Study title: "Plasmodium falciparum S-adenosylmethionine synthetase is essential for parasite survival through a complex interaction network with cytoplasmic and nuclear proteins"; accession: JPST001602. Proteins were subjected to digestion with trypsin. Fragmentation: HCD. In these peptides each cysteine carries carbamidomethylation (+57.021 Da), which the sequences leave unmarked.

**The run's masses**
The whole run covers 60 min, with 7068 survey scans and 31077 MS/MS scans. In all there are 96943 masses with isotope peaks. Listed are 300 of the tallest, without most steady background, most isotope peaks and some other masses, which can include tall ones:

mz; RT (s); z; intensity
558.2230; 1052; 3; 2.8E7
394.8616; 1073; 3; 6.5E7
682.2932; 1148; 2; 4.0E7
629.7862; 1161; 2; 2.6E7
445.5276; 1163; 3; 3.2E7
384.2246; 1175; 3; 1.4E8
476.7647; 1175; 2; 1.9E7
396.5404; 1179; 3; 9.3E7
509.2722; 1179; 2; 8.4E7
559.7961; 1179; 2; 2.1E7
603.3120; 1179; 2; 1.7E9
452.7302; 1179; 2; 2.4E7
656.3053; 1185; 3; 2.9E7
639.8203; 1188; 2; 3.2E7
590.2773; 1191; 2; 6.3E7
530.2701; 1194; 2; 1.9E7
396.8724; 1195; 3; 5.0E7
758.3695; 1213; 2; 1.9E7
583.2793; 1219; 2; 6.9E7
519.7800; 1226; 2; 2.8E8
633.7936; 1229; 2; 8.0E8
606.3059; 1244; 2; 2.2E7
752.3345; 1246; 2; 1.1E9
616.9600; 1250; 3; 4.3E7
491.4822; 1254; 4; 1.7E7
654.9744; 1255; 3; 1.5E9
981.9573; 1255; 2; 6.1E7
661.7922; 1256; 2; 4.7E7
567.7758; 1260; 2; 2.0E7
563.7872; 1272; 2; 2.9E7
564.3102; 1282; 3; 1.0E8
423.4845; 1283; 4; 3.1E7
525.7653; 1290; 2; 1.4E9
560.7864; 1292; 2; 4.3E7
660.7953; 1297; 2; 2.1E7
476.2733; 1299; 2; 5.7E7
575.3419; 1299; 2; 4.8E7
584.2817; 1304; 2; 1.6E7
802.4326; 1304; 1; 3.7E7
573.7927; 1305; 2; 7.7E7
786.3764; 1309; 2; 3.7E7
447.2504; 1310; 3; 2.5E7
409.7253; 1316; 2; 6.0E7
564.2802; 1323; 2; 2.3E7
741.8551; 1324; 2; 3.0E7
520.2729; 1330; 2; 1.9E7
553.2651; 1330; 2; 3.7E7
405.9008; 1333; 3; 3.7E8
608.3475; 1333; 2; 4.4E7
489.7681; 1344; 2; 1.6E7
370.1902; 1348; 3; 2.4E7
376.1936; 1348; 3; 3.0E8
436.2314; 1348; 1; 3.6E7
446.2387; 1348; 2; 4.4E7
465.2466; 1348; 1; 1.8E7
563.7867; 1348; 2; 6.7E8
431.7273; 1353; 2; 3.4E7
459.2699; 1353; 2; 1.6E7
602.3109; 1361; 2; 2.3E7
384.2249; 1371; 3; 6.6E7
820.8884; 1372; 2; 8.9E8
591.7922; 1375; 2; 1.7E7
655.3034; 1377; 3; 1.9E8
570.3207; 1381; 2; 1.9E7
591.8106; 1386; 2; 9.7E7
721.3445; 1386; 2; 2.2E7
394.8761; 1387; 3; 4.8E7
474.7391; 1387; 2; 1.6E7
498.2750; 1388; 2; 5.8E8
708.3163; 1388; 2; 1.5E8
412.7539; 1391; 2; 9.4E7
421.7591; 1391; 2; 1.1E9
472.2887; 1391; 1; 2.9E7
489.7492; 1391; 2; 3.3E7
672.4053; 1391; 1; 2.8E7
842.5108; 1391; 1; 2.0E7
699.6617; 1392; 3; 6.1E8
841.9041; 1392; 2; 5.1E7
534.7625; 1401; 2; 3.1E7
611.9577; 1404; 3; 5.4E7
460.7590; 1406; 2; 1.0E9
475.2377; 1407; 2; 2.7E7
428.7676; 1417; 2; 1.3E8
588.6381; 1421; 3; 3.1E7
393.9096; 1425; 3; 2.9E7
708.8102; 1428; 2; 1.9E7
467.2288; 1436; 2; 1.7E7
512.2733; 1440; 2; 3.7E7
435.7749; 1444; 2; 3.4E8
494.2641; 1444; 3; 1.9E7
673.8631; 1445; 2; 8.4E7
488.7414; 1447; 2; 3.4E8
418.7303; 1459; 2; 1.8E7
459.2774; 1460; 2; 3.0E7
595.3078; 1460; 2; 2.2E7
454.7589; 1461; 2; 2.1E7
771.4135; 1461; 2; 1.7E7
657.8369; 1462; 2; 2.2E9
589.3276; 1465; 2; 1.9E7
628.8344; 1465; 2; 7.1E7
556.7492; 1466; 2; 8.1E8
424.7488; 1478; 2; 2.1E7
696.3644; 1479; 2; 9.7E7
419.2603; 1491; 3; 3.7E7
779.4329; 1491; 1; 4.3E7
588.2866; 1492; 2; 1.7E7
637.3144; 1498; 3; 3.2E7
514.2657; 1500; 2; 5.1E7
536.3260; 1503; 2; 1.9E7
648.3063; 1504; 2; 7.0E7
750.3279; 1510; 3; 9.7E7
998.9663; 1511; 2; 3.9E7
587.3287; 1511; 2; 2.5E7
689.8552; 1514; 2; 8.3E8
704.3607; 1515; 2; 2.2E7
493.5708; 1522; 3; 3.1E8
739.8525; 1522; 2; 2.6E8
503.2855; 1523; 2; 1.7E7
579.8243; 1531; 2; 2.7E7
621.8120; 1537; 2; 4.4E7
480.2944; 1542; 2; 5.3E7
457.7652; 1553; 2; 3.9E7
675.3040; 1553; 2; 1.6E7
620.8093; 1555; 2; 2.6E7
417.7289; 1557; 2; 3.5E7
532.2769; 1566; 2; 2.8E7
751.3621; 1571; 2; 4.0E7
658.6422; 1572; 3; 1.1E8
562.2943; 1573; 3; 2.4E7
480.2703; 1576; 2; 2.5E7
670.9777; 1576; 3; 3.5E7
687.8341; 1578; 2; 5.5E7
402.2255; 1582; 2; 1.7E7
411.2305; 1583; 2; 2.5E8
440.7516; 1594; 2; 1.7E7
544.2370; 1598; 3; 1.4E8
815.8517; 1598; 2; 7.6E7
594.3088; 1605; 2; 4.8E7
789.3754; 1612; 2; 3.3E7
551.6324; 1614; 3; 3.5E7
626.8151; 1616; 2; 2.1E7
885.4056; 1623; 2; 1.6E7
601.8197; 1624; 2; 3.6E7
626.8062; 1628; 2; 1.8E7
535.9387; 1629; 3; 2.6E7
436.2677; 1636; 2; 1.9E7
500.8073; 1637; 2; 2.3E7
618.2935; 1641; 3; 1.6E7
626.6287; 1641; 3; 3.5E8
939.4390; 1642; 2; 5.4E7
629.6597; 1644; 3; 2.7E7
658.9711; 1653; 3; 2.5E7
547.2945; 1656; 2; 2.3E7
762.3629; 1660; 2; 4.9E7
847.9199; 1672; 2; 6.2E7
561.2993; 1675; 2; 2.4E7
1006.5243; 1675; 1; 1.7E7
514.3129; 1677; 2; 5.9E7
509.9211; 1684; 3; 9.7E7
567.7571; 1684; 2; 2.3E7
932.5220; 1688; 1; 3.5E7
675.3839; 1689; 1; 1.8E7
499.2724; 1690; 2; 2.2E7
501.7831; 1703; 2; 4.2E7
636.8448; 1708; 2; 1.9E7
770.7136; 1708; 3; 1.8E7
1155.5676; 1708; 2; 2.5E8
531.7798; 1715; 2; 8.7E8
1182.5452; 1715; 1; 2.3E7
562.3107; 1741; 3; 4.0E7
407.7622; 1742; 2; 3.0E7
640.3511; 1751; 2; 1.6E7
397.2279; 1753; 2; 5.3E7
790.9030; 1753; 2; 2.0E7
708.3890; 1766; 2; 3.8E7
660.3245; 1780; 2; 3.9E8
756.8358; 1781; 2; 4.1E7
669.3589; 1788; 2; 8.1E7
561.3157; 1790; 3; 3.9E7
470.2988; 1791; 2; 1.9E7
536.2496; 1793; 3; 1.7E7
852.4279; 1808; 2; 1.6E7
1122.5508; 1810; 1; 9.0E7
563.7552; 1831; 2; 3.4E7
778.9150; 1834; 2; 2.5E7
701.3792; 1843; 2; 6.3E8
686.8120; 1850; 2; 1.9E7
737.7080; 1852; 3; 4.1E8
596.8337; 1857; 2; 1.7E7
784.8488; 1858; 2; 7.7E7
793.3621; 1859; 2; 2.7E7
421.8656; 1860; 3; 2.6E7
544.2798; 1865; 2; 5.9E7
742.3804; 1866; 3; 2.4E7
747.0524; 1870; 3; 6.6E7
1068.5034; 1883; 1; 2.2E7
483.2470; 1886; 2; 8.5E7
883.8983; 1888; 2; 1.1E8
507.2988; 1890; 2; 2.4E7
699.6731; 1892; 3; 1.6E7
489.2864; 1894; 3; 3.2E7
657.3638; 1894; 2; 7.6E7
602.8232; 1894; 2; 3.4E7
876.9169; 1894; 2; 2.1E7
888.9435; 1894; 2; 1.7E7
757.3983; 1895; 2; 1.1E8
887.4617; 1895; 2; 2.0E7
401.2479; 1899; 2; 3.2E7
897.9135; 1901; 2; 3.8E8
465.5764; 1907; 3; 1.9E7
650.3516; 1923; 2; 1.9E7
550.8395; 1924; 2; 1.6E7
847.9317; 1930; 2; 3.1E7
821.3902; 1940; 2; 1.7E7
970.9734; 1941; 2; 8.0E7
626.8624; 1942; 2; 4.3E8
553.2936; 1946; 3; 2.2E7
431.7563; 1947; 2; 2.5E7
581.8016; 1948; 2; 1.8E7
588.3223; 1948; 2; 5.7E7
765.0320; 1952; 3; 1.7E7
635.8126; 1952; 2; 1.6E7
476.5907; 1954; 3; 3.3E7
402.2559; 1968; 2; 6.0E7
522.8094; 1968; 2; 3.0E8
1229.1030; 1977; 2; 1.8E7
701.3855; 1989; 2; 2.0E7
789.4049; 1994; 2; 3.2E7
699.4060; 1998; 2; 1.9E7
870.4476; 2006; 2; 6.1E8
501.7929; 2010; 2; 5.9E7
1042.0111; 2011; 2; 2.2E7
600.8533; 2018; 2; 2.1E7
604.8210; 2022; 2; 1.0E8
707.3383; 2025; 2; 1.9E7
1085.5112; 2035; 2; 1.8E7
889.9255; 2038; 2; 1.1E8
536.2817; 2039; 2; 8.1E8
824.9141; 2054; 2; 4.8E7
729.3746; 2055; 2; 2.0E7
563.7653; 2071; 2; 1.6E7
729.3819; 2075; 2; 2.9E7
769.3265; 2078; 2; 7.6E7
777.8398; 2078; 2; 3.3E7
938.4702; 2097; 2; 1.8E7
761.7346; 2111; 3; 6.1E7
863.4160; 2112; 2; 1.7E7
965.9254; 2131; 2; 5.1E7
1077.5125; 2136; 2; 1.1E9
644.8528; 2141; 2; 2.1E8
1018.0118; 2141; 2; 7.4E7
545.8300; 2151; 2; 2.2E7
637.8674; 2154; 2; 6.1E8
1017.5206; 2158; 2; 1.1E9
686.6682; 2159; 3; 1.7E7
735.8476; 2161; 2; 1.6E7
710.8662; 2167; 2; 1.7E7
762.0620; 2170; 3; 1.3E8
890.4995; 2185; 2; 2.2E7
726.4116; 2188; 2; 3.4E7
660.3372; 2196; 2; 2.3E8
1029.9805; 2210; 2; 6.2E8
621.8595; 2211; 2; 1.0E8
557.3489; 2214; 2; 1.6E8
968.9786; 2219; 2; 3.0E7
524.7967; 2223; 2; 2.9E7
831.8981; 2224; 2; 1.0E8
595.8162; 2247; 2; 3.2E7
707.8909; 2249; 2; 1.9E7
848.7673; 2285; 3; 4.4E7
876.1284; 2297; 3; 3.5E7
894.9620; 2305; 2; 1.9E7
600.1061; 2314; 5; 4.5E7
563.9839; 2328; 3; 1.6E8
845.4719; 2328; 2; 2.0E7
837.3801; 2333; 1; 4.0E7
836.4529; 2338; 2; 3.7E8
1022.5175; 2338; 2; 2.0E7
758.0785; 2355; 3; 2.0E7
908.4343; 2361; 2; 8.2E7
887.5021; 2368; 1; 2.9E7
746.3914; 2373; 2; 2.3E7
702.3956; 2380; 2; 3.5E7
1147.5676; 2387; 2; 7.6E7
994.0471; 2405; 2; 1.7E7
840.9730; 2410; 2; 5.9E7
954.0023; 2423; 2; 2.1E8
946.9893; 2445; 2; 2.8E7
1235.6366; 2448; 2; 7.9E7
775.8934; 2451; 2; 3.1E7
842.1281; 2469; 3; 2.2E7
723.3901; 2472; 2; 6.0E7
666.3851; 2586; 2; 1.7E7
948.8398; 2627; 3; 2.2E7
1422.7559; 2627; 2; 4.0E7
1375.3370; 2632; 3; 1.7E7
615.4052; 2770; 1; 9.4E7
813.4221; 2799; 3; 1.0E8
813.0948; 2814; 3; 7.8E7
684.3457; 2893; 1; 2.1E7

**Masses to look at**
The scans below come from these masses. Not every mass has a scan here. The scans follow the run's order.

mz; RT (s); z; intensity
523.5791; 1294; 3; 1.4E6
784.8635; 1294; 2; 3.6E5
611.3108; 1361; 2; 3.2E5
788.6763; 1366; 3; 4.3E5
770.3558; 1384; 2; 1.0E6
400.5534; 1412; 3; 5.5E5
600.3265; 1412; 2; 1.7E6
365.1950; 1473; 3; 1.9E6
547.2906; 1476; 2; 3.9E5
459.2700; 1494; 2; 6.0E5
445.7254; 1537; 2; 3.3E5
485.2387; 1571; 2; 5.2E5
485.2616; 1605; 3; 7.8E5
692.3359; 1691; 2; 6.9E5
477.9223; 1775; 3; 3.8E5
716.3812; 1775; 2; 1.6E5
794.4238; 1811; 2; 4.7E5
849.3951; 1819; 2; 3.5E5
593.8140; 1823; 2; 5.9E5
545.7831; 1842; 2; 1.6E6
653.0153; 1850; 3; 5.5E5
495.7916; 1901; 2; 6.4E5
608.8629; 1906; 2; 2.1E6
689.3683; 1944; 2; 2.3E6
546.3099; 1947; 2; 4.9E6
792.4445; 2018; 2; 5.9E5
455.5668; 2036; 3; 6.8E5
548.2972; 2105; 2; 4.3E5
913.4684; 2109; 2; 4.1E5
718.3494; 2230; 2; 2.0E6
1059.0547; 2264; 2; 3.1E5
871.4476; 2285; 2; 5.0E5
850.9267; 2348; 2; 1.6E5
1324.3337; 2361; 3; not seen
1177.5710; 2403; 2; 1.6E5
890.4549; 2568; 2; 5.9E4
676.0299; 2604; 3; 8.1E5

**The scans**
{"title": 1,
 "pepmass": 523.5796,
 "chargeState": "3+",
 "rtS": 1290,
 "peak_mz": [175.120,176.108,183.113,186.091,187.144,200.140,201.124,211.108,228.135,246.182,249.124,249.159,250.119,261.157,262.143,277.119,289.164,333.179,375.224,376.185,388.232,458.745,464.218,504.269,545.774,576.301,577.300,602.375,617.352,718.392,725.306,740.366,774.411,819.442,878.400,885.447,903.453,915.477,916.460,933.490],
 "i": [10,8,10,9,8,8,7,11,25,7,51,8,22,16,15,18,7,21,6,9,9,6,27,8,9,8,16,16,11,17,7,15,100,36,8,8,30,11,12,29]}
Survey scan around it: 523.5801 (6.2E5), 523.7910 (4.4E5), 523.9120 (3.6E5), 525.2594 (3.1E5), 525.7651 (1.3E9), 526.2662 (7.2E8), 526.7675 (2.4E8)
Peak assignments: 262.143 (y2 +DK), 333.179 (y3 +A), 464.218 (y4 +M), 577.300 (y5 +I), 740.366 (y6 +Y), 545.774 (y9²⁺ +HNV), 250.119 (a2)
Peptide call: NYNSHNVYIMADK (99%)

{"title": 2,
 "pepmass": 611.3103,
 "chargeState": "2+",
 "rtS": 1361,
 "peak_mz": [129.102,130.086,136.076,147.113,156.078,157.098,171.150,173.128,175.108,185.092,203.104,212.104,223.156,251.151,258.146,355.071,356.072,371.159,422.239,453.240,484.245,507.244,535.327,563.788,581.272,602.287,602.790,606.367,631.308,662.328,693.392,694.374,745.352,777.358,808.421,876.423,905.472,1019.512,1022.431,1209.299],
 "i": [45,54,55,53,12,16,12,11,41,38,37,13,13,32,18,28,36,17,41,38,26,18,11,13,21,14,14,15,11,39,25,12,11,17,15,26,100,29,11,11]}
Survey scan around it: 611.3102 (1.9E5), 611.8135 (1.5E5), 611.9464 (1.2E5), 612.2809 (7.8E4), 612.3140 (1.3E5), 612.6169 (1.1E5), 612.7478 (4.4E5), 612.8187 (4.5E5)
Peak assignments: 147.113 (y1 +K), 422.239 (y3 +FQ), 535.327 (y4 +I), 606.367 (y5 +A), 693.392 (y6 +S), 808.421 (y7 +D), 905.472 (y8 +P), 453.240 (y8²⁺), 1019.512 (y9 +N), 203.104 (b2 +TT), 129.102 (y1-H2O), 130.086 (y1-NH3), 258.146 (y2-NH3), 185.092 (b2-H2O), 175.108 (a2), 602.790 (p-NH3²⁺), 212.104 (int. NP), 371.159 (int. PDSA), 631.308 (int. PDSAIF)
Peptide call: TTNPDSAIFQK (99%)

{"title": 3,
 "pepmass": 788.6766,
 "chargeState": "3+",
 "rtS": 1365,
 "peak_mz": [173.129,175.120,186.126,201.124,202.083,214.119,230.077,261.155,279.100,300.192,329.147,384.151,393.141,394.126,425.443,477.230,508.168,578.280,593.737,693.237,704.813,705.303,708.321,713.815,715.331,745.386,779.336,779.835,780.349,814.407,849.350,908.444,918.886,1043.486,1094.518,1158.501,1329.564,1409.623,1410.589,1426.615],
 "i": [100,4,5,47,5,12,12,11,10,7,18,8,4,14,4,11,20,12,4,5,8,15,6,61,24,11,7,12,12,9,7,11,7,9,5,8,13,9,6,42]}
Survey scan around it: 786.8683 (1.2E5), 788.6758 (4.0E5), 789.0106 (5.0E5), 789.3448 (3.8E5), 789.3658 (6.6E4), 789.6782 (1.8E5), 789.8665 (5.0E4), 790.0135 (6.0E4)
Peak assignments: 261.155 (y2 +NK), 477.230 (y4 +SE), 578.280 (y5 +T), 715.331 (y6 +H), 814.407 (y7 +V), 1043.486 (y9 +ND), 1158.501 (y10 +D), 1329.564 (y12 +GN), 1426.615 (y13 +P), 713.815 (y13²⁺), 779.336 (y14²⁺ +M), 201.124 (b2 +SI), 300.192 (b3 +V), 704.813 (y13-H2O²⁺), 705.303 (y13-NH3²⁺), 173.129 (a2), 186.126 (int. VN-CO), 202.083 (int. ND-CO), 214.119 (int. VN), 230.077 (int. ND), 279.100 (int. DY), 329.147 (int. VND), 384.151 (int. PGND), 393.141 (int. NDY), 394.126 (int. DYD), 508.168 (int. NDYD), 779.835 (y14²⁺ M+1)
Peptide call: SIVNDYDMPGNDNDVHTSENK (99%)

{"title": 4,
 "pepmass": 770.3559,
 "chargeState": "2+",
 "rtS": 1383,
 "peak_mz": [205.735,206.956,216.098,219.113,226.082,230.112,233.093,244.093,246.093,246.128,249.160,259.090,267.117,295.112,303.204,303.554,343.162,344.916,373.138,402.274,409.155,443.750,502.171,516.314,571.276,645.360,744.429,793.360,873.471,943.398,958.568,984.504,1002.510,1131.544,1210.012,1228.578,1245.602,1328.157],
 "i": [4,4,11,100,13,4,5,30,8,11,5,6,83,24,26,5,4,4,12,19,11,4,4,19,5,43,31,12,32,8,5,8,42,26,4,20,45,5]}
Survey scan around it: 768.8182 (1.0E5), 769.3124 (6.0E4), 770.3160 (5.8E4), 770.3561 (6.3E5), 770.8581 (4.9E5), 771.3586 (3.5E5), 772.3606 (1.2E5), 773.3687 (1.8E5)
Peak assignments: 303.204 (y3 +GVK), 402.274 (y4 +V), 516.314 (y5 +N), 645.360 (y6 +E), 744.429 (y7 +V), 873.471 (y8 +E), 1002.510 (y9 +E), 1245.602 (y11 +NE), 295.112 (b2 +YM), 409.155 (b3 +N), 984.504 (y9-H2O), 1228.578 (y11-NH3), 267.117 (a2), 216.098 (int. NE-CO), 226.082 (int. NE-H2O), 244.093 (int. NE), 246.093 (int. MN), 343.162 (int. VEN), 373.138 (int. NEE)
Peptide call: YMNEEEVENVGVK (99%)

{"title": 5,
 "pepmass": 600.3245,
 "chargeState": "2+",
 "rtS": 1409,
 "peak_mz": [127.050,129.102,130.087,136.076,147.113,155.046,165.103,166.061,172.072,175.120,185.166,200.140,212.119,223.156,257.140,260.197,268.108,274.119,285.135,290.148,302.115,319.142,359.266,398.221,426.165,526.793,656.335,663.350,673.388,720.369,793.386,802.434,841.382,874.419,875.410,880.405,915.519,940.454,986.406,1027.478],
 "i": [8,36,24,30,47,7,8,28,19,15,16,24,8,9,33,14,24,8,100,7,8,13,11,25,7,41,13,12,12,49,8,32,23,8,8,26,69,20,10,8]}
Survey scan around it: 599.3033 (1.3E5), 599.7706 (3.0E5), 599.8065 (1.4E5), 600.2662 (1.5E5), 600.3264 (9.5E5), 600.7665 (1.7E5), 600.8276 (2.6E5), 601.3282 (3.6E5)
Peak assignments: 147.113 (y1 +K), 260.197 (y2 +I), 359.266 (y3 +V), 673.388 (y6 +QGE), 802.434 (y7 +E), 915.519 (y8 +L), 526.793 (y9²⁺ +H), 285.135 (b2 +FH), 398.221 (b3 +L), 841.382 (b7), 940.454 (b8 +V), 129.102 (y1-H2O), 130.087 (y1-NH3), 257.140 (a2)
Peptide call: FHLEQGEVIK (99%)

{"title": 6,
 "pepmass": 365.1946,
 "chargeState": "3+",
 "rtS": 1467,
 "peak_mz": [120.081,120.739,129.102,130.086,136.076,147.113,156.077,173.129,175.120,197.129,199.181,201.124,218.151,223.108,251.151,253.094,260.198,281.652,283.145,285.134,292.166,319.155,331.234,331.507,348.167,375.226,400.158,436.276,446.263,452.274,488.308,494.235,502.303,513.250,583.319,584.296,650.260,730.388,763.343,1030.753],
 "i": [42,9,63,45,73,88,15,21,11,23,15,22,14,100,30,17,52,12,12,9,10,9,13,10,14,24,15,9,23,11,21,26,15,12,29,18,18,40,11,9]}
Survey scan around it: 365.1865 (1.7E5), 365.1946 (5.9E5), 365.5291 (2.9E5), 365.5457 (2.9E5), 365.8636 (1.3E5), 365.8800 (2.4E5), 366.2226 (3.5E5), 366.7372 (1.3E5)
Peak assignments: 147.113 (y1 +K), 218.151 (y2 +A), 331.234 (y3 +L), 446.263 (y4 +D), 583.319 (y5 +H), 292.166 (y5²⁺), 730.388 (y6 +F), 201.124 (b2 +LS), 763.343 (b6), 129.102 (y1-H2O), 130.086 (y1-NH3), 173.129 (a2), 253.094 (int. HD), 285.134 (int. FH), 513.250 (int. FHDL), 120.081 (immonium F), 136.076 (immonium Y)
Peptide call: LSYFHDLAK (99%)

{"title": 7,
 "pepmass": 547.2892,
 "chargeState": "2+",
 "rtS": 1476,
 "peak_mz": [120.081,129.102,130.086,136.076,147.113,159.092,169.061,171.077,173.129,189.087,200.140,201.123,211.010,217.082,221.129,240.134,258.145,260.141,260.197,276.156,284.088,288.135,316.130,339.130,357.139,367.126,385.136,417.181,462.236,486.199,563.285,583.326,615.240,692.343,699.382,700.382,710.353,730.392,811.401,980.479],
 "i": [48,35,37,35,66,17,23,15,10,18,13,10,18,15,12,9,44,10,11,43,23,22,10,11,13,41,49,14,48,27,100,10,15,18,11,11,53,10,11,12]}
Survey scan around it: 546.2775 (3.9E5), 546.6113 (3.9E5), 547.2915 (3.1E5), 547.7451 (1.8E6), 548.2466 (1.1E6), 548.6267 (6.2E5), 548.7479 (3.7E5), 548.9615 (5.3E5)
The same neutral mass as scan 6, at another charge and at about the same time. Recurring here: scan 6's b2, y1, y5 and y6.
Peak assignments: 147.113 (y1 +K), 583.326 (y5), 730.392 (y6 +F), 980.479 (y8 +SY), 201.123 (b2 +LS), 129.102 (y1-H2O), 130.086 (y1-NH3), 200.140 (y2-H2O), 173.129 (a2), 120.081 (immonium F), 136.076 (immonium Y)
Peptide call: LSYFHDLAK (99%)

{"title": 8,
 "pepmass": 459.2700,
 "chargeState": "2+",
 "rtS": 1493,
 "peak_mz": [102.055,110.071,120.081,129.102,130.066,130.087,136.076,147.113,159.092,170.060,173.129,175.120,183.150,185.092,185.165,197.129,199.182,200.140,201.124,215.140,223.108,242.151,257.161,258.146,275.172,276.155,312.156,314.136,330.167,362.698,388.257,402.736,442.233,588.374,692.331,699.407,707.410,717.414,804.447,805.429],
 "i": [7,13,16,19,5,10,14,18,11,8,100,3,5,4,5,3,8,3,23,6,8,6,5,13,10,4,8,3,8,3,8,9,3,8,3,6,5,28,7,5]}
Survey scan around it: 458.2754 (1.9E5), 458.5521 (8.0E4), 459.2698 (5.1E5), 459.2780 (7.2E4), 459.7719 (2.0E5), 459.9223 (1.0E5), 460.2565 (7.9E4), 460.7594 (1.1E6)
Peak assignments: 147.113 (y1 +K), 275.172 (y2 +Q), 388.257 (y3 +I), 588.374 (y5 +SI), 717.414 (y6 +E), 201.124 (b2 +SI), 330.167 (b3 +E), 129.102 (y1-H2O), 130.087 (y1-NH3), 257.161 (y2-H2O), 258.146 (y2-NH3), 699.407 (y6-H2O), 312.156 (b3-H2O), 173.129 (a2), 242.151 (int. IQ), 102.055 (immonium E)
Peptide call: SIESIIQK (95%)

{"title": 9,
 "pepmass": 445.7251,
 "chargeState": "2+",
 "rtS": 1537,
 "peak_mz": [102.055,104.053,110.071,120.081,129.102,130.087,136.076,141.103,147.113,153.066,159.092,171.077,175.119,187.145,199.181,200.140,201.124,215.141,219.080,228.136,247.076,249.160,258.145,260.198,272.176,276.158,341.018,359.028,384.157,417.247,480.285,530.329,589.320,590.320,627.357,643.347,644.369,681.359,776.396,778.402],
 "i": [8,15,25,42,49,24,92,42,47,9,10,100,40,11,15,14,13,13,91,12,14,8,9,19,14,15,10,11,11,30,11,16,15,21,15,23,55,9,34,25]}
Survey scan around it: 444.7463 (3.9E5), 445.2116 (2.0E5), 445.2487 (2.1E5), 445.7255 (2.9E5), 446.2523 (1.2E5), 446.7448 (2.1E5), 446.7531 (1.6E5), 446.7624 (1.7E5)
Peak assignments: 175.119 (y1 +R), 417.247 (y3 +LE), 530.329 (y4 +I), 644.369 (y5 +N), 247.076 (b2 +DM), 627.357 (y5-NH3), 219.080 (a2), 102.055 (immonium E), 104.053 (immonium M)
Peptide call: DMNILER (90%)

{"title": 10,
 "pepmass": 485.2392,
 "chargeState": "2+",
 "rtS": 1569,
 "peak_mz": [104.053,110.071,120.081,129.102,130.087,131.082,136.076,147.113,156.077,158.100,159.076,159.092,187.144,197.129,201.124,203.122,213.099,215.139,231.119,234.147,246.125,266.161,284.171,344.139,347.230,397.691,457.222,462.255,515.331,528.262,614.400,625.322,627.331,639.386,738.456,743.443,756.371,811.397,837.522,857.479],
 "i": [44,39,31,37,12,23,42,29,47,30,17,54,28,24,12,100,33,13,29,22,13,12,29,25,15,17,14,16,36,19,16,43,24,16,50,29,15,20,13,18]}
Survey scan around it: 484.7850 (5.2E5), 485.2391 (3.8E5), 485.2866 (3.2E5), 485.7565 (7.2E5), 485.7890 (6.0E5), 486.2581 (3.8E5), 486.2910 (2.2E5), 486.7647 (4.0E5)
Peak assignments: 147.113 (y1 +K), 234.147 (y2 +S), 347.230 (y3 +L), 462.255 (y4 +D), 625.322 (y5 +Y), 811.397 (y6 +W), 159.076 (b2 +AS), 129.102 (y1-H2O), 130.087 (y1-NH3), 397.691 (y6-NH3²⁺), 131.082 (a2), 136.076 (immonium Y), 159.092 (immonium W)
Peptide call: ASWYDLSK (99%)

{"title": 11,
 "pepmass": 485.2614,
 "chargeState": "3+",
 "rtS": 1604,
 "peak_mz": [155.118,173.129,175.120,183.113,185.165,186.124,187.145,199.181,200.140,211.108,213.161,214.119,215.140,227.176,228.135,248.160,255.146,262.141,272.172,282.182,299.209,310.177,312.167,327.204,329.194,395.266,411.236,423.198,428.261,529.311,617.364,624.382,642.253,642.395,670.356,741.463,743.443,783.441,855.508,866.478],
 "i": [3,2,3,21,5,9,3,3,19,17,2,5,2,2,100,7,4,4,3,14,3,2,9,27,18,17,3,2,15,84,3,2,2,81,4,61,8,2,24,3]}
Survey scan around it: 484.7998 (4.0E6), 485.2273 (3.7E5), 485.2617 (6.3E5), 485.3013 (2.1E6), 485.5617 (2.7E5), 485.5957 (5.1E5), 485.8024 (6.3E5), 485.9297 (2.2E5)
Peak assignments: 248.160 (y2 +TK), 670.356 (y6), 783.441 (y7 +I), 228.135 (b2 +NI), 211.108 (b2-NH3), 200.140 (a2), 423.198 (int. HVAD)
Peptide call: NIDNTLIHVADTK (90%)
Likely interfering peptide: LNVITVGPR, charge 2, m/z 484.80; its peaks: 175.120 (y1), 272.172 (y2), 327.204 (b3), 329.194 (y3), 428.261 (y4), 529.311 (y5), 642.395 (y6), 741.463 (y7), 855.508 (y8)

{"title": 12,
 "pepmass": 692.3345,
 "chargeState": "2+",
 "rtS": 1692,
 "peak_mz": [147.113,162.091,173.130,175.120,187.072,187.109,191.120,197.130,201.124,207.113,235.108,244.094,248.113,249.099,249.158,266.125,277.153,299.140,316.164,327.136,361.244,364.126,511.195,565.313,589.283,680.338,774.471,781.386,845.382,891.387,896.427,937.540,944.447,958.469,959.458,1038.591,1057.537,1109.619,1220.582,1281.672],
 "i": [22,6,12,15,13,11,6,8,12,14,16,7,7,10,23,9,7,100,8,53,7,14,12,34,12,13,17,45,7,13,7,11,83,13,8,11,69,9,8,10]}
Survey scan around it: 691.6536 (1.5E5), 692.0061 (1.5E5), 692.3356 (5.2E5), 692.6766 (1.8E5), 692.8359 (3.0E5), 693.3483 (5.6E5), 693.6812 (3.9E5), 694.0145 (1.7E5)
Peak assignments: 175.120 (y1 +R), 565.313 (y5), 680.338 (y6 +D), 781.386 (y7 +T), 944.447 (y8 +Y), 1057.537 (y9 +I), 327.136 (b2 +YY), 299.140 (a2), 207.113 (int. YA-CO), 235.108 (int. YA)
Peptide call: YYIYTDYAGVR (99%)
Likely interfering peptide: IAYHSDTGLLIAACPSEEK, charge 3, m/z 692.34; its peaks: 147.113 (y1), 589.283 (y5), 845.382 (b8), 891.387 (y8), 958.469 (b9)

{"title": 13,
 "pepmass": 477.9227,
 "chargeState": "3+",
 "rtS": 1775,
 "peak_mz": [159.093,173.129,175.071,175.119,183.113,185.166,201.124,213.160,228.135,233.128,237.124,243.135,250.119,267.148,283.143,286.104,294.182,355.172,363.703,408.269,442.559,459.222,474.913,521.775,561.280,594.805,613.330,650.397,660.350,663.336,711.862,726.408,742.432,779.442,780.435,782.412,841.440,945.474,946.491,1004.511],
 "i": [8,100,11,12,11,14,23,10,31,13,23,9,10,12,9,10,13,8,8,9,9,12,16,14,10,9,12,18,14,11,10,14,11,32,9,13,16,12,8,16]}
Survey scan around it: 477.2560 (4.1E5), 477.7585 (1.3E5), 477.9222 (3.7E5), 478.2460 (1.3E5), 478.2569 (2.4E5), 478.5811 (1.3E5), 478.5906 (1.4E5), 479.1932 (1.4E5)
Peak assignments: 613.330 (y5), 726.408 (y6 +I), 841.440 (y7 +D), 1004.511 (y8 +Y), 201.124 (b2 +SL), 183.113 (b2-H2O), 173.129 (a2)
Peptide call: SLLNYDIHELSK (90%)

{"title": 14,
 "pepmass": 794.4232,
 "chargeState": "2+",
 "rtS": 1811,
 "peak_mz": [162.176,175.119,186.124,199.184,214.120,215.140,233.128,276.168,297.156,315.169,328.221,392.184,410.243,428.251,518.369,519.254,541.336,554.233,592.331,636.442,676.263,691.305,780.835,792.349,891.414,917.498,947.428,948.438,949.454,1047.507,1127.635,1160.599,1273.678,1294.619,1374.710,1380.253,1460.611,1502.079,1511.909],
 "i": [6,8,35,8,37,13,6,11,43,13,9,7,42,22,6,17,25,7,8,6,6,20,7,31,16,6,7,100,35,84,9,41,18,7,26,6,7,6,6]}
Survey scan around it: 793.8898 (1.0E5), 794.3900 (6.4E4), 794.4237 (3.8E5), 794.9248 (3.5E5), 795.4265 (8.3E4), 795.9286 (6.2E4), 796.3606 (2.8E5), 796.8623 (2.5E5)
Peak assignments: 175.119 (y1 +R), 276.168 (y2 +T), 519.254 (y4 +NE), 691.305 (y6 +GD), 792.349 (y7 +T), 891.414 (y8 +V), 948.438 (y9 +G), 1047.507 (y10 +V), 1160.599 (y11 +I), 1273.678 (y12 +L), 1374.710 (y13 +T), 214.120 (b2 +NV), 315.169 (b3 +T), 428.251 (b4 +L), 541.336 (b5 +I), 297.156 (b3-H2O), 410.243 (b4-H2O), 186.124 (a2), 215.140 (int. TL), 328.221 (int. TLI)
Peptide call: NVTLIVGVTGDNETR (99%)

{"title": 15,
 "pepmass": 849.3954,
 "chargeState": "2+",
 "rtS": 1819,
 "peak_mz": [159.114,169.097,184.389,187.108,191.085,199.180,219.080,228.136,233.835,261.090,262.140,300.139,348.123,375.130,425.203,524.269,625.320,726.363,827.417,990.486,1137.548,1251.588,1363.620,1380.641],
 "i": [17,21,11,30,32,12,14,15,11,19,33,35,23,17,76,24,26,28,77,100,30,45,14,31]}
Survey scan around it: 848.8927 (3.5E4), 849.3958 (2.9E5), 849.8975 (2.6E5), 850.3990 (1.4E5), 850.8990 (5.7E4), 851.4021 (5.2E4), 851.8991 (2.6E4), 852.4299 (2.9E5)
Peak assignments: 262.140 (y2 +DK), 425.203 (y3 +Y), 524.269 (y4 +V), 625.320 (y5 +T), 726.363 (y6 +T), 827.417 (y7 +T), 990.486 (y8 +Y), 1137.548 (y9 +F), 1251.588 (y10 +N), 1380.641 (y11 +E), 187.108 (b2 +VS), 1363.620 (y11-NH3), 169.097 (b2-H2O), 300.139 (b3-H2O), 159.114 (a2), 191.085 (int. SM-CO), 219.080 (int. SM), 261.090 (int. ME), 348.123 (int. SME)
Peptide call: VSMENFYTTTVYDK (99%)

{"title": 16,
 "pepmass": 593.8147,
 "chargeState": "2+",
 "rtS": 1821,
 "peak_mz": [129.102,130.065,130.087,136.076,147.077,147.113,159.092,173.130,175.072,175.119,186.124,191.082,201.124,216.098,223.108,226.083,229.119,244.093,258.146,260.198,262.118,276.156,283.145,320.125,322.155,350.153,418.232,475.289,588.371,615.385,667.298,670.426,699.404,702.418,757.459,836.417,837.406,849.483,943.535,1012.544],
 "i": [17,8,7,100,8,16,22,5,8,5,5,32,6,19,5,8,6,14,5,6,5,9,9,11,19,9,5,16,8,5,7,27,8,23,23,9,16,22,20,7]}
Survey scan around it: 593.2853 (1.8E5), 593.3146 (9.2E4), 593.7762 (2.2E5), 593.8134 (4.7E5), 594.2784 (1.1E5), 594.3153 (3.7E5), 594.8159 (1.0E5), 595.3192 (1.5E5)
Peak assignments: 147.113 (y1 +K), 260.198 (y2 +L), 475.289 (y4 +SQ), 588.371 (y5 +I), 702.418 (y6 +N), 849.483 (y7 +F), 1012.544 (y8 +Y), 175.072 (b2 +SS), 129.102 (y1-H2O), 130.087 (y1-NH3), 320.125 (b3-H2O), 147.077 (a2), 173.130 (int. IS-CO), 201.124 (int. IS), 216.098 (int. SQ), 262.118 (int. FN), 136.076 (immonium Y)
Peptide call: SSYFNISQLK (90%)

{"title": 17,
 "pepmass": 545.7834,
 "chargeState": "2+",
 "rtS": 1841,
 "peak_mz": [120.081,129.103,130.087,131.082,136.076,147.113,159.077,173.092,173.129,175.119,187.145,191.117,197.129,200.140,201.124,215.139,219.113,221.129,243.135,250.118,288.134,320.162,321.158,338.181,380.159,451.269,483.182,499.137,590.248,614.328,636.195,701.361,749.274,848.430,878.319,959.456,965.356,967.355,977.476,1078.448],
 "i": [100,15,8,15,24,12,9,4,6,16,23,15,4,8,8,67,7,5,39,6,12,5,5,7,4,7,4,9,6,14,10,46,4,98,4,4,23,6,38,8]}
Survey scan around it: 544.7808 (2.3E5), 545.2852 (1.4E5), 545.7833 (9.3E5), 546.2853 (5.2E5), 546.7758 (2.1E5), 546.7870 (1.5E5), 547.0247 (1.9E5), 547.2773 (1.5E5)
Peak assignments: 175.119 (y1 +R), 338.181 (y2 +Y), 451.269 (y3 +I), 614.328 (y4 +Y), 701.361 (y5 +S), 848.430 (y6 +F), 977.476 (y7 +E), 243.135 (b2 +IE), 321.158 (y2-NH3), 959.456 (y7-H2O), 215.139 (a2), 120.081 (immonium F), 136.076 (immonium Y)
Peptide call: IEFSYIYR (99%)

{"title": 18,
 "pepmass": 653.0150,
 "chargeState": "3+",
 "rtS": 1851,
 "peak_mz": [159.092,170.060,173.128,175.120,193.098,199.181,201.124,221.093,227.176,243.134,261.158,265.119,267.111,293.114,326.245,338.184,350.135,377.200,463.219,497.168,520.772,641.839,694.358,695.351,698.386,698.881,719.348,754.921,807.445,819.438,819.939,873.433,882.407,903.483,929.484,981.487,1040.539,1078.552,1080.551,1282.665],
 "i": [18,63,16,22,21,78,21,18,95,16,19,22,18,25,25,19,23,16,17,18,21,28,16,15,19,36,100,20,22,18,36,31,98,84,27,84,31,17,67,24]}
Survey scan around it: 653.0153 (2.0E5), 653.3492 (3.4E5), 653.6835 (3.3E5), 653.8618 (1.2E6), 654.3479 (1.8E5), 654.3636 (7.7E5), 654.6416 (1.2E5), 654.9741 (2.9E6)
Peak assignments: 377.200 (y3 +TEK), 903.483 (y8), 1040.539 (y9 +H), 520.772 (y9²⁺), 1282.665 (y11 +LE), 641.839 (y11²⁺), 698.386 (y12²⁺ +I), 754.921 (y13²⁺ +I), 819.438 (y14²⁺ +E), 929.484 (y16²⁺ +GY), 350.135 (int. GYE), 463.219 (int. GYEI), 819.939 (y14²⁺ M+1)
Peptide call: VGYEIILEHPTSLQTEK (99%)

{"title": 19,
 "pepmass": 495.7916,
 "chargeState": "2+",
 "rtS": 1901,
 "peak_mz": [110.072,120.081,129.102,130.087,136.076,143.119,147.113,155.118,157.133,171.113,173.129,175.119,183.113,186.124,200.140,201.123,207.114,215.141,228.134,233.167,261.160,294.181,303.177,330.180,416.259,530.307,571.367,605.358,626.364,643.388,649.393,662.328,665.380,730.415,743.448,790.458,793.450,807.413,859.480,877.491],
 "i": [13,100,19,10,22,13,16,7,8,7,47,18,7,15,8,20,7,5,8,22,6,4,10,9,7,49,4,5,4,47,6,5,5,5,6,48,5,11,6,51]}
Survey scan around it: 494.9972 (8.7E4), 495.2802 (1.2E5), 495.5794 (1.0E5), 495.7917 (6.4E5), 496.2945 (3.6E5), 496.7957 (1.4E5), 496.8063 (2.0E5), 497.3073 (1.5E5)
Peak assignments: 175.119 (y1 +R), 303.177 (y2 +Q), 416.259 (y3 +I), 530.307 (y4 +N), 643.388 (y5 +L), 790.458 (y6 +F), 877.491 (y7 +S), 201.123 (b2 +LS), 626.364 (y5-NH3), 859.480 (y7-H2O), 183.113 (b2-H2O), 330.180 (b3-H2O), 173.129 (a2), 200.140 (int. LN-CO), 228.134 (int. LN), 233.167 (int. FL-CO), 261.160 (int. FL), 120.081 (immonium F)
Peptide call: LSFLNIQR (99%)

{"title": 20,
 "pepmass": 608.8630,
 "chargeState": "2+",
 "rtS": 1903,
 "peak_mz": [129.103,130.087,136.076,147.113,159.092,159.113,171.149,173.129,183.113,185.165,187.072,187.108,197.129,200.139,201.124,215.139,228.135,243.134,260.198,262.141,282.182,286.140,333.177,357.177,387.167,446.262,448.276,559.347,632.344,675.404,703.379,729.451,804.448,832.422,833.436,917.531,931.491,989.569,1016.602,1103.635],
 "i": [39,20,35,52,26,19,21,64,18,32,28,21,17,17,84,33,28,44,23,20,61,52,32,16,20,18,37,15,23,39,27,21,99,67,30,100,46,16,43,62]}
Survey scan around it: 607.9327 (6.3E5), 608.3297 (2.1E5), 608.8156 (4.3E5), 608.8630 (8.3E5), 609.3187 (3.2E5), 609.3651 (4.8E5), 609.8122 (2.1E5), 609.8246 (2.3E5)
Peak assignments: 147.113 (y1 +K), 448.276 (y4 +SIT), 675.404 (y6 +NL), 804.448 (y7 +E), 917.531 (y8 +I), 1016.602 (y9 +V), 1103.635 (y10 +S), 201.124 (b2 +IS), 129.103 (y1-H2O), 130.087 (y1-NH3), 183.113 (b2-H2O), 282.182 (b3-H2O), 173.129 (a2), 159.113 (int. SV-CO), 187.108 (int. SV), 197.129 (int. IT-H2O), 200.139 (int. NL-CO), 215.139 (int. IT), 228.135 (int. NL), 243.134 (int. IE), 357.177 (int. IEN)
Peptide call: ISVIENLSITK (98%)

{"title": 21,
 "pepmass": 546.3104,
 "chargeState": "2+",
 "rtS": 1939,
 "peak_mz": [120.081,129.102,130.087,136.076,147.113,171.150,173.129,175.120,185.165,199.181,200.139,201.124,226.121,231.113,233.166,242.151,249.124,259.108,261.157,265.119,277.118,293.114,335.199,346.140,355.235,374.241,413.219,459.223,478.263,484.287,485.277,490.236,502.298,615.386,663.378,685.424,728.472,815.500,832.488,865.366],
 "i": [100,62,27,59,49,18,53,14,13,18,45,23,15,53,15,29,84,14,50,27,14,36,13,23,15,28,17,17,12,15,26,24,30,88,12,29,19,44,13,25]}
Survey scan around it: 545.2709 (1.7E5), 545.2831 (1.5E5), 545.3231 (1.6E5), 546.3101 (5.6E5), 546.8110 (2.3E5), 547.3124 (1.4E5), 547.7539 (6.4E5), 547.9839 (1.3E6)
Peak assignments: 147.113 (y1 +K), 261.157 (y2 +N), 374.241 (y3 +L), 502.298 (y4 +Q), 615.386 (y5 +I), 728.472 (y6 +I), 815.500 (y7 +S), 277.118 (b2 +EF), 129.102 (y1-H2O), 130.087 (y1-NH3), 484.287 (y4-H2O), 485.277 (y4-NH3), 259.108 (b2-H2O), 346.140 (b3-H2O), 459.223 (b4-H2O), 249.124 (a2), 173.129 (int. SI-CO), 201.124 (int. SI), 242.151 (int. IQ), 355.235 (int. IIQ), 120.081 (immonium F)
Peptide call: EFSIIQLNK (99%)

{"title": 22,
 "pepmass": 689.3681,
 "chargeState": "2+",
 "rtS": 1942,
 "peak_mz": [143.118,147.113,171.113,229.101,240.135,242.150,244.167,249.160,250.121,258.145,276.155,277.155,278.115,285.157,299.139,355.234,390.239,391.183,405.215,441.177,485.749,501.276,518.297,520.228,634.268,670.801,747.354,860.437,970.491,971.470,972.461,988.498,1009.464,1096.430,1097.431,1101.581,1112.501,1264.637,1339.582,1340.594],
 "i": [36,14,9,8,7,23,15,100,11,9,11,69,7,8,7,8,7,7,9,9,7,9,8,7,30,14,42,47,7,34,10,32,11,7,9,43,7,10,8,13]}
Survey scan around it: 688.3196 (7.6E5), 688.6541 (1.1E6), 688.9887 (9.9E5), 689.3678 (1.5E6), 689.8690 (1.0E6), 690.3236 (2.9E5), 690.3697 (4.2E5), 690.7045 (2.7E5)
Peak assignments: 147.113 (y1 +K), 276.155 (y2 +E), 391.183 (y3 +D), 520.228 (y4 +E), 634.268 (y5 +N), 747.354 (y6 +L), 860.437 (y7 +L), 988.498 (y8 +Q), 1101.581 (y9 +I), 1264.637 (y10 +Y), 277.155 (b2 +IY), 390.239 (b3 +I), 518.297 (b4 +Q), 258.145 (y2-H2O), 970.491 (y8-H2O), 971.470 (y8-NH3), 485.749 (y8-H2O²⁺), 501.276 (b4-NH3), 249.160 (a2), 242.150 (int. IQ), 355.234 (int. IQL), 405.215 (int. YIQ)
Peptide call: IYIQLLNEDEK (99%)

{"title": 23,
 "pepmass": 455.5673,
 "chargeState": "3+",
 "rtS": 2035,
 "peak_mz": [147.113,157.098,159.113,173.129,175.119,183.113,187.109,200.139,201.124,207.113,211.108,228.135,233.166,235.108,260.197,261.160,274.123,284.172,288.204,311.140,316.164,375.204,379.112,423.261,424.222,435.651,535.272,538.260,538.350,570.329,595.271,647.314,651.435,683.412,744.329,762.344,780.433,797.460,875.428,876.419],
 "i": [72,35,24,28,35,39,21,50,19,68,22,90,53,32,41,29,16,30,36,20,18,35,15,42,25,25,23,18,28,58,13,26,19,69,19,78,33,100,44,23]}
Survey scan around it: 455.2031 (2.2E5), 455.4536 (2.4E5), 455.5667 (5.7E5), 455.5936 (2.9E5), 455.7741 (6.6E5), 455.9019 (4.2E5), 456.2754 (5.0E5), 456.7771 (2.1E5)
Peak assignments: 147.113 (y1 +K), 284.172 (y2 +H), 207.113 (y3²⁺ +E), 647.314 (y5 +SF), 762.344 (y6 +D), 875.428 (y7 +I), 157.098 (b2 +GV), 744.329 (y6-H2O)
Peptide call: GVVSFIDSFEHK (99%)

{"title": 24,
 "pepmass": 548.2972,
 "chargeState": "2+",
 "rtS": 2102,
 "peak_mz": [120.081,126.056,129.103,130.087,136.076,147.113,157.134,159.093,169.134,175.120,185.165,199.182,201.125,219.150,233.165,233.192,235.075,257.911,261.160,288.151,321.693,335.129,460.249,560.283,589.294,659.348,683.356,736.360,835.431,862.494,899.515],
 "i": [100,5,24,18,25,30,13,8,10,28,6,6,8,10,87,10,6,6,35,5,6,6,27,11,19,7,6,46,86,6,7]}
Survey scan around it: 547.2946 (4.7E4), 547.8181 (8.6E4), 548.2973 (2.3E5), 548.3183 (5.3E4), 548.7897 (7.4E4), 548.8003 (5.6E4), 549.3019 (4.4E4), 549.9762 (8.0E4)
Peak assignments: 175.120 (y1 +R), 460.249 (y4 +GLD), 589.294 (y5 +E), 736.360 (y6 +F), 835.431 (y7 +V), 261.160 (b2 +FI), 233.165 (a2), 120.081 (immonium F)
Peptide call: FIVFEGLDR (99%)

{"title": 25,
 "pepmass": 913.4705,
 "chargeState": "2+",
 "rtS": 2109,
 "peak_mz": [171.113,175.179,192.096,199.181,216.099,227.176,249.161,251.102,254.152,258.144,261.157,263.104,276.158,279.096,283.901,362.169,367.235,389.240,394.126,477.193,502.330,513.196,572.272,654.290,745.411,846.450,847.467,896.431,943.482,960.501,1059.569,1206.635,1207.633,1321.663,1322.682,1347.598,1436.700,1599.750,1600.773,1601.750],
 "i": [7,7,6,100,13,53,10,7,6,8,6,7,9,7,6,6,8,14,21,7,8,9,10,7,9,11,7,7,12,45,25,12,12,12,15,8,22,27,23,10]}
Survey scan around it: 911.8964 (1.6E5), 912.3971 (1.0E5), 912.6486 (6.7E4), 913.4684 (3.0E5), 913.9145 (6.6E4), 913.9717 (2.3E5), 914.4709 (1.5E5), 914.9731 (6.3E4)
Peak assignments: 276.158 (y2 +EK), 389.240 (y3 +I), 502.330 (y4 +L), 745.411 (y6 +NE), 846.450 (y7 +T), 960.501 (y8 +N), 1059.569 (y9 +V), 1206.635 (y10 +F), 1321.663 (y11 +D), 1436.700 (y12 +D), 1599.750 (y13 +Y), 227.176 (b2 +II), 258.144 (y2-H2O), 943.482 (y8-NH3), 199.181 (a2), 216.099 (int. NT), 251.102 (int. YD-CO), 263.104 (int. DF), 279.096 (int. YD), 362.169 (int. DFV), 394.126 (int. YDD), 1207.633 (y10 M+1)
Peptide call: IIYDDFVNTNELIEK (99%)

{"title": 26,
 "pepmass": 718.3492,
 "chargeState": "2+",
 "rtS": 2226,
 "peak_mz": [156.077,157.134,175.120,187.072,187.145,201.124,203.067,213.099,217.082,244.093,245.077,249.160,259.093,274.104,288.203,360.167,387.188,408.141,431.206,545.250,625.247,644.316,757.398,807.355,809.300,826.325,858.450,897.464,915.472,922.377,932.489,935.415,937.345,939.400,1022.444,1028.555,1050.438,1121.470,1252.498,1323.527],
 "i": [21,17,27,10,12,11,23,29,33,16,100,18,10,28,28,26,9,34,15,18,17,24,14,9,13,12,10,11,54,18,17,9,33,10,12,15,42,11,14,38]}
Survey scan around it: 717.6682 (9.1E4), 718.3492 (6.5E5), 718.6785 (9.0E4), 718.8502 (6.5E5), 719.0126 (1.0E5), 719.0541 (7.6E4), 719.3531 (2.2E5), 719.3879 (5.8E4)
Peak assignments: 156.077 (y1 +H), 213.099 (y2 +G), 360.167 (y3 +F), 431.206 (y4 +A), 545.250 (y5 +N), 644.316 (y6 +V), 757.398 (y7 +I), 858.450 (y8 +T), 915.472 (y9 +G), 1028.555 (y10 +L), 245.077 (b2 +DE), 408.141 (b3 +Y), 897.464 (y9-H2O), 217.082 (a2)
Peptide call: DEYLGTIVNAFGH (99%)

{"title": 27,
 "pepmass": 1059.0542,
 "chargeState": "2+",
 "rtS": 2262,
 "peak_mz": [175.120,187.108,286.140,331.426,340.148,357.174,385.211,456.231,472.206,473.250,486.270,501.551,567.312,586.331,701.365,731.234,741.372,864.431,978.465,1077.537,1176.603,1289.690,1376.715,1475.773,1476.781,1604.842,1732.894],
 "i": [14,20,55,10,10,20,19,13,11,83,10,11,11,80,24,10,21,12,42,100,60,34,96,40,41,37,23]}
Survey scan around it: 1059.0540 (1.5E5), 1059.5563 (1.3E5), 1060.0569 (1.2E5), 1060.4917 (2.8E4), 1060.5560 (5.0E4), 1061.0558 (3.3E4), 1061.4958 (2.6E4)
Peak assignments: 175.120 (y1 +R), 473.250 (y4 +PNS), 586.331 (y5 +L), 701.365 (y6 +D), 864.431 (y7 +Y), 978.465 (y8 +N), 1077.537 (y9 +V), 1176.603 (y10 +V), 1289.690 (y11 +L), 1376.715 (y12 +S), 1475.773 (y13 +V), 1604.842 (y14 +E), 1732.894 (y15 +Q), 286.140 (b3 +GLD), 385.211 (b4 +V), 741.372 (b7 +QEV), 187.108 (int. VS), 472.206 (int. DVQE), 1476.781 (y13 M+1)
Peptide call: GLDVQEVSLVVNYDLPNSR (99%)

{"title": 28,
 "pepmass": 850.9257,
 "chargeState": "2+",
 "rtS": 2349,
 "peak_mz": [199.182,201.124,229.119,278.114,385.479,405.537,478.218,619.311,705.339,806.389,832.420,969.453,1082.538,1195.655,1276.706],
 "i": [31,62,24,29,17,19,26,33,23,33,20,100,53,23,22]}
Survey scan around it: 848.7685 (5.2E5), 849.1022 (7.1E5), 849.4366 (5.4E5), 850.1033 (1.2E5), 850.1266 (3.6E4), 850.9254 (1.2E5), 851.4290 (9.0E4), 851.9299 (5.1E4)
Peak assignments: 478.218 (y4), 705.339 (y6 +NL), 806.389 (y7 +T), 969.453 (y8 +Y), 1082.538 (y9 +L), 229.119 (b2 +DL), 619.311 (b5 +YNL), 201.124 (a2), 278.114 (int. YN)
Peptide call: DLYNLLYTNLDDTK (90%)

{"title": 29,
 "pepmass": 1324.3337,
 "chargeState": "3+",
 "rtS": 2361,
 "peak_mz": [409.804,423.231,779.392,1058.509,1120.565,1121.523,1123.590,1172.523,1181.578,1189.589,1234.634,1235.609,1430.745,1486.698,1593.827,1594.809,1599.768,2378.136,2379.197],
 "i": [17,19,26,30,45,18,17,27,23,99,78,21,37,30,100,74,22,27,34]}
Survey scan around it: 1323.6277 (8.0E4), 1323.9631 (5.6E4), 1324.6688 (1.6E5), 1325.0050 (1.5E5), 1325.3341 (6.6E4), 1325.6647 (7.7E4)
Peak assignments: 1058.509 (y8), 1172.523 (y9 +N), 1486.698 (y12 +NSL), 1599.768 (y13 +L), 2378.136 (y20), 1189.589 (y20²⁺), 1120.565 (b10), 1234.634 (b11 +N), 1430.745 (b13 +PV), 1593.827 (b14 +Y), 1121.523 (b20-NH3²⁺)
Peptide call: ILNNDSNHLVNPVYPPLDENLLNSLNNTQQNYYK (60%)

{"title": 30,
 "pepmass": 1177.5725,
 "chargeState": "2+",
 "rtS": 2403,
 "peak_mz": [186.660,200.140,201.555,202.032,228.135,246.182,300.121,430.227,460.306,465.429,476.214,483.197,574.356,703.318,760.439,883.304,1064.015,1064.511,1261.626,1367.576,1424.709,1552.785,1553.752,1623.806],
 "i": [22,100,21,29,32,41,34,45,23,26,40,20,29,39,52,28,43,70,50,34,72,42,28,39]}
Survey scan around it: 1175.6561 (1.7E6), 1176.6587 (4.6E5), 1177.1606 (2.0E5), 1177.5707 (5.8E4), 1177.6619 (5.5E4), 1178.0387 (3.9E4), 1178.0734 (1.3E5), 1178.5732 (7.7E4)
Peak assignments: 246.182 (y2 +VK), 460.306 (y4 +TI), 574.356 (y5 +N), 760.439 (y6 +W), 1261.626 (y10), 1424.709 (y11 +Y), 1552.785 (y12 +Q), 1623.806 (y13 +A), 1064.015 (y18²⁺), 228.135 (b2 +NI), 1367.576 (b12), 200.140 (a2), 300.121 (int. PSD), 1064.511 (y18²⁺ M+1)
Peptide call: NIPSDGFAQYCNNIWNTIVK (99%)

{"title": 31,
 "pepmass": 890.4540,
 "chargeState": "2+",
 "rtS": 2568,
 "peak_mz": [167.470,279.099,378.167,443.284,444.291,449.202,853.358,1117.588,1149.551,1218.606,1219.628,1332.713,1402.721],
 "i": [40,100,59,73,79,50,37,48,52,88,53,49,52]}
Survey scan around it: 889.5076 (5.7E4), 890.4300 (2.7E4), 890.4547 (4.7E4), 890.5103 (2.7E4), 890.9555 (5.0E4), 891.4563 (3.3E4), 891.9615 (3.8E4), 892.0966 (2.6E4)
Peak assignments: 1218.606 (y10), 1402.721 (y12 +AI), 279.099 (b2 +YD), 378.167 (b3 +V), 449.202 (b4 +A), 1149.551 (b10)
Peptide call: YDVAITEDELEELLK (90%)

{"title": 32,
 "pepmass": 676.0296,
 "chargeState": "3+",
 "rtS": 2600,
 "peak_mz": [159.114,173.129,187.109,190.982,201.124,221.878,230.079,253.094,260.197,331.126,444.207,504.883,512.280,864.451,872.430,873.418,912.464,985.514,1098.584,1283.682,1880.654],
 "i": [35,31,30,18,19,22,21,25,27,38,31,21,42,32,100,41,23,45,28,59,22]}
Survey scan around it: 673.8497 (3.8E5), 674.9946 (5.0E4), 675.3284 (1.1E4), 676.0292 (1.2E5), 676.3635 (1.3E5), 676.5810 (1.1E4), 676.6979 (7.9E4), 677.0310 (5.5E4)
Peak assignments: 260.197 (y2 +IK), 512.280 (y4 +HD), 872.430 (y7 +SCI), 985.514 (y8 +L), 1098.584 (y9 +L), 1283.682 (y11 +GQ), 187.109 (b2 +VS), 159.114 (a2), 173.129 (int. SL-CO), 201.124 (int. SL), 230.079 (int. ND), 253.094 (int. HD), 331.126 (int. TND), 444.207 (int. LTND)
Peptide call: VSLTNDIGQLLSCIHDIK (90%)

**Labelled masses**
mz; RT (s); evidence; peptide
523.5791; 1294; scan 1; NYNSHNVYIMADK
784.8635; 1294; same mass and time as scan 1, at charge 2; NYNSHNVYIMADK
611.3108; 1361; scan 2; TTNPDSAIFQK
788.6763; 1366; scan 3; SIVNDYDMPGNDNDVHTSENK
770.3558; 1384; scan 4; YMNEEEVENVGVK
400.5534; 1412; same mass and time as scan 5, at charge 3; FHLEQGEVIK
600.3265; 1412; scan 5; FHLEQGEVIK
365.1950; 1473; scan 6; LSYFHDLAK
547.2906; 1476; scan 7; LSYFHDLAK
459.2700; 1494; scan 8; SIESIIQK
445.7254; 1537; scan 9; DMNILER
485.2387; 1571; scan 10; ASWYDLSK
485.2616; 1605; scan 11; NIDNTLIHVADTK
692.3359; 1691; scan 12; YYIYTDYAGVR
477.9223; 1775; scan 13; SLLNYDIHELSK
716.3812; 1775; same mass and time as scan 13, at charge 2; SLLNYDIHELSK
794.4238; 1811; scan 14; NVTLIVGVTGDNETR
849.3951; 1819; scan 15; VSMENFYTTTVYDK
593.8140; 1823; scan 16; SSYFNISQLK
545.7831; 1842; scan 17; IEFSYIYR
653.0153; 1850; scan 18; VGYEIILEHPTSLQTEK
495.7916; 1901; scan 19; LSFLNIQR
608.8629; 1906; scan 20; ISVIENLSITK
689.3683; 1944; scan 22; IYIQLLNEDEK
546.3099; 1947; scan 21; EFSIIQLNK
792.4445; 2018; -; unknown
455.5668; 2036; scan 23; GVVSFIDSFEHK
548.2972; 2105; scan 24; FIVFEGLDR
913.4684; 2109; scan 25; IIYDDFVNTNELIEK
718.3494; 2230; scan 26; DEYLGTIVNAFGH
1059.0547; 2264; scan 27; GLDVQEVSLVVNYDLPNSR
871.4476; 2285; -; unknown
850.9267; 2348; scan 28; DLYNLLYTNLDDTK
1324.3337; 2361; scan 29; ILNNDSNHLVNPVYPPLDENLLNSLNNTQQNYYK (uncertain)
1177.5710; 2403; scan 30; NIPSDGFAQYCNNIWNTIVK
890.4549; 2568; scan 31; YDVAITEDELEELLK
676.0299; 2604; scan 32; VSLTNDIGQLLSCIHDIK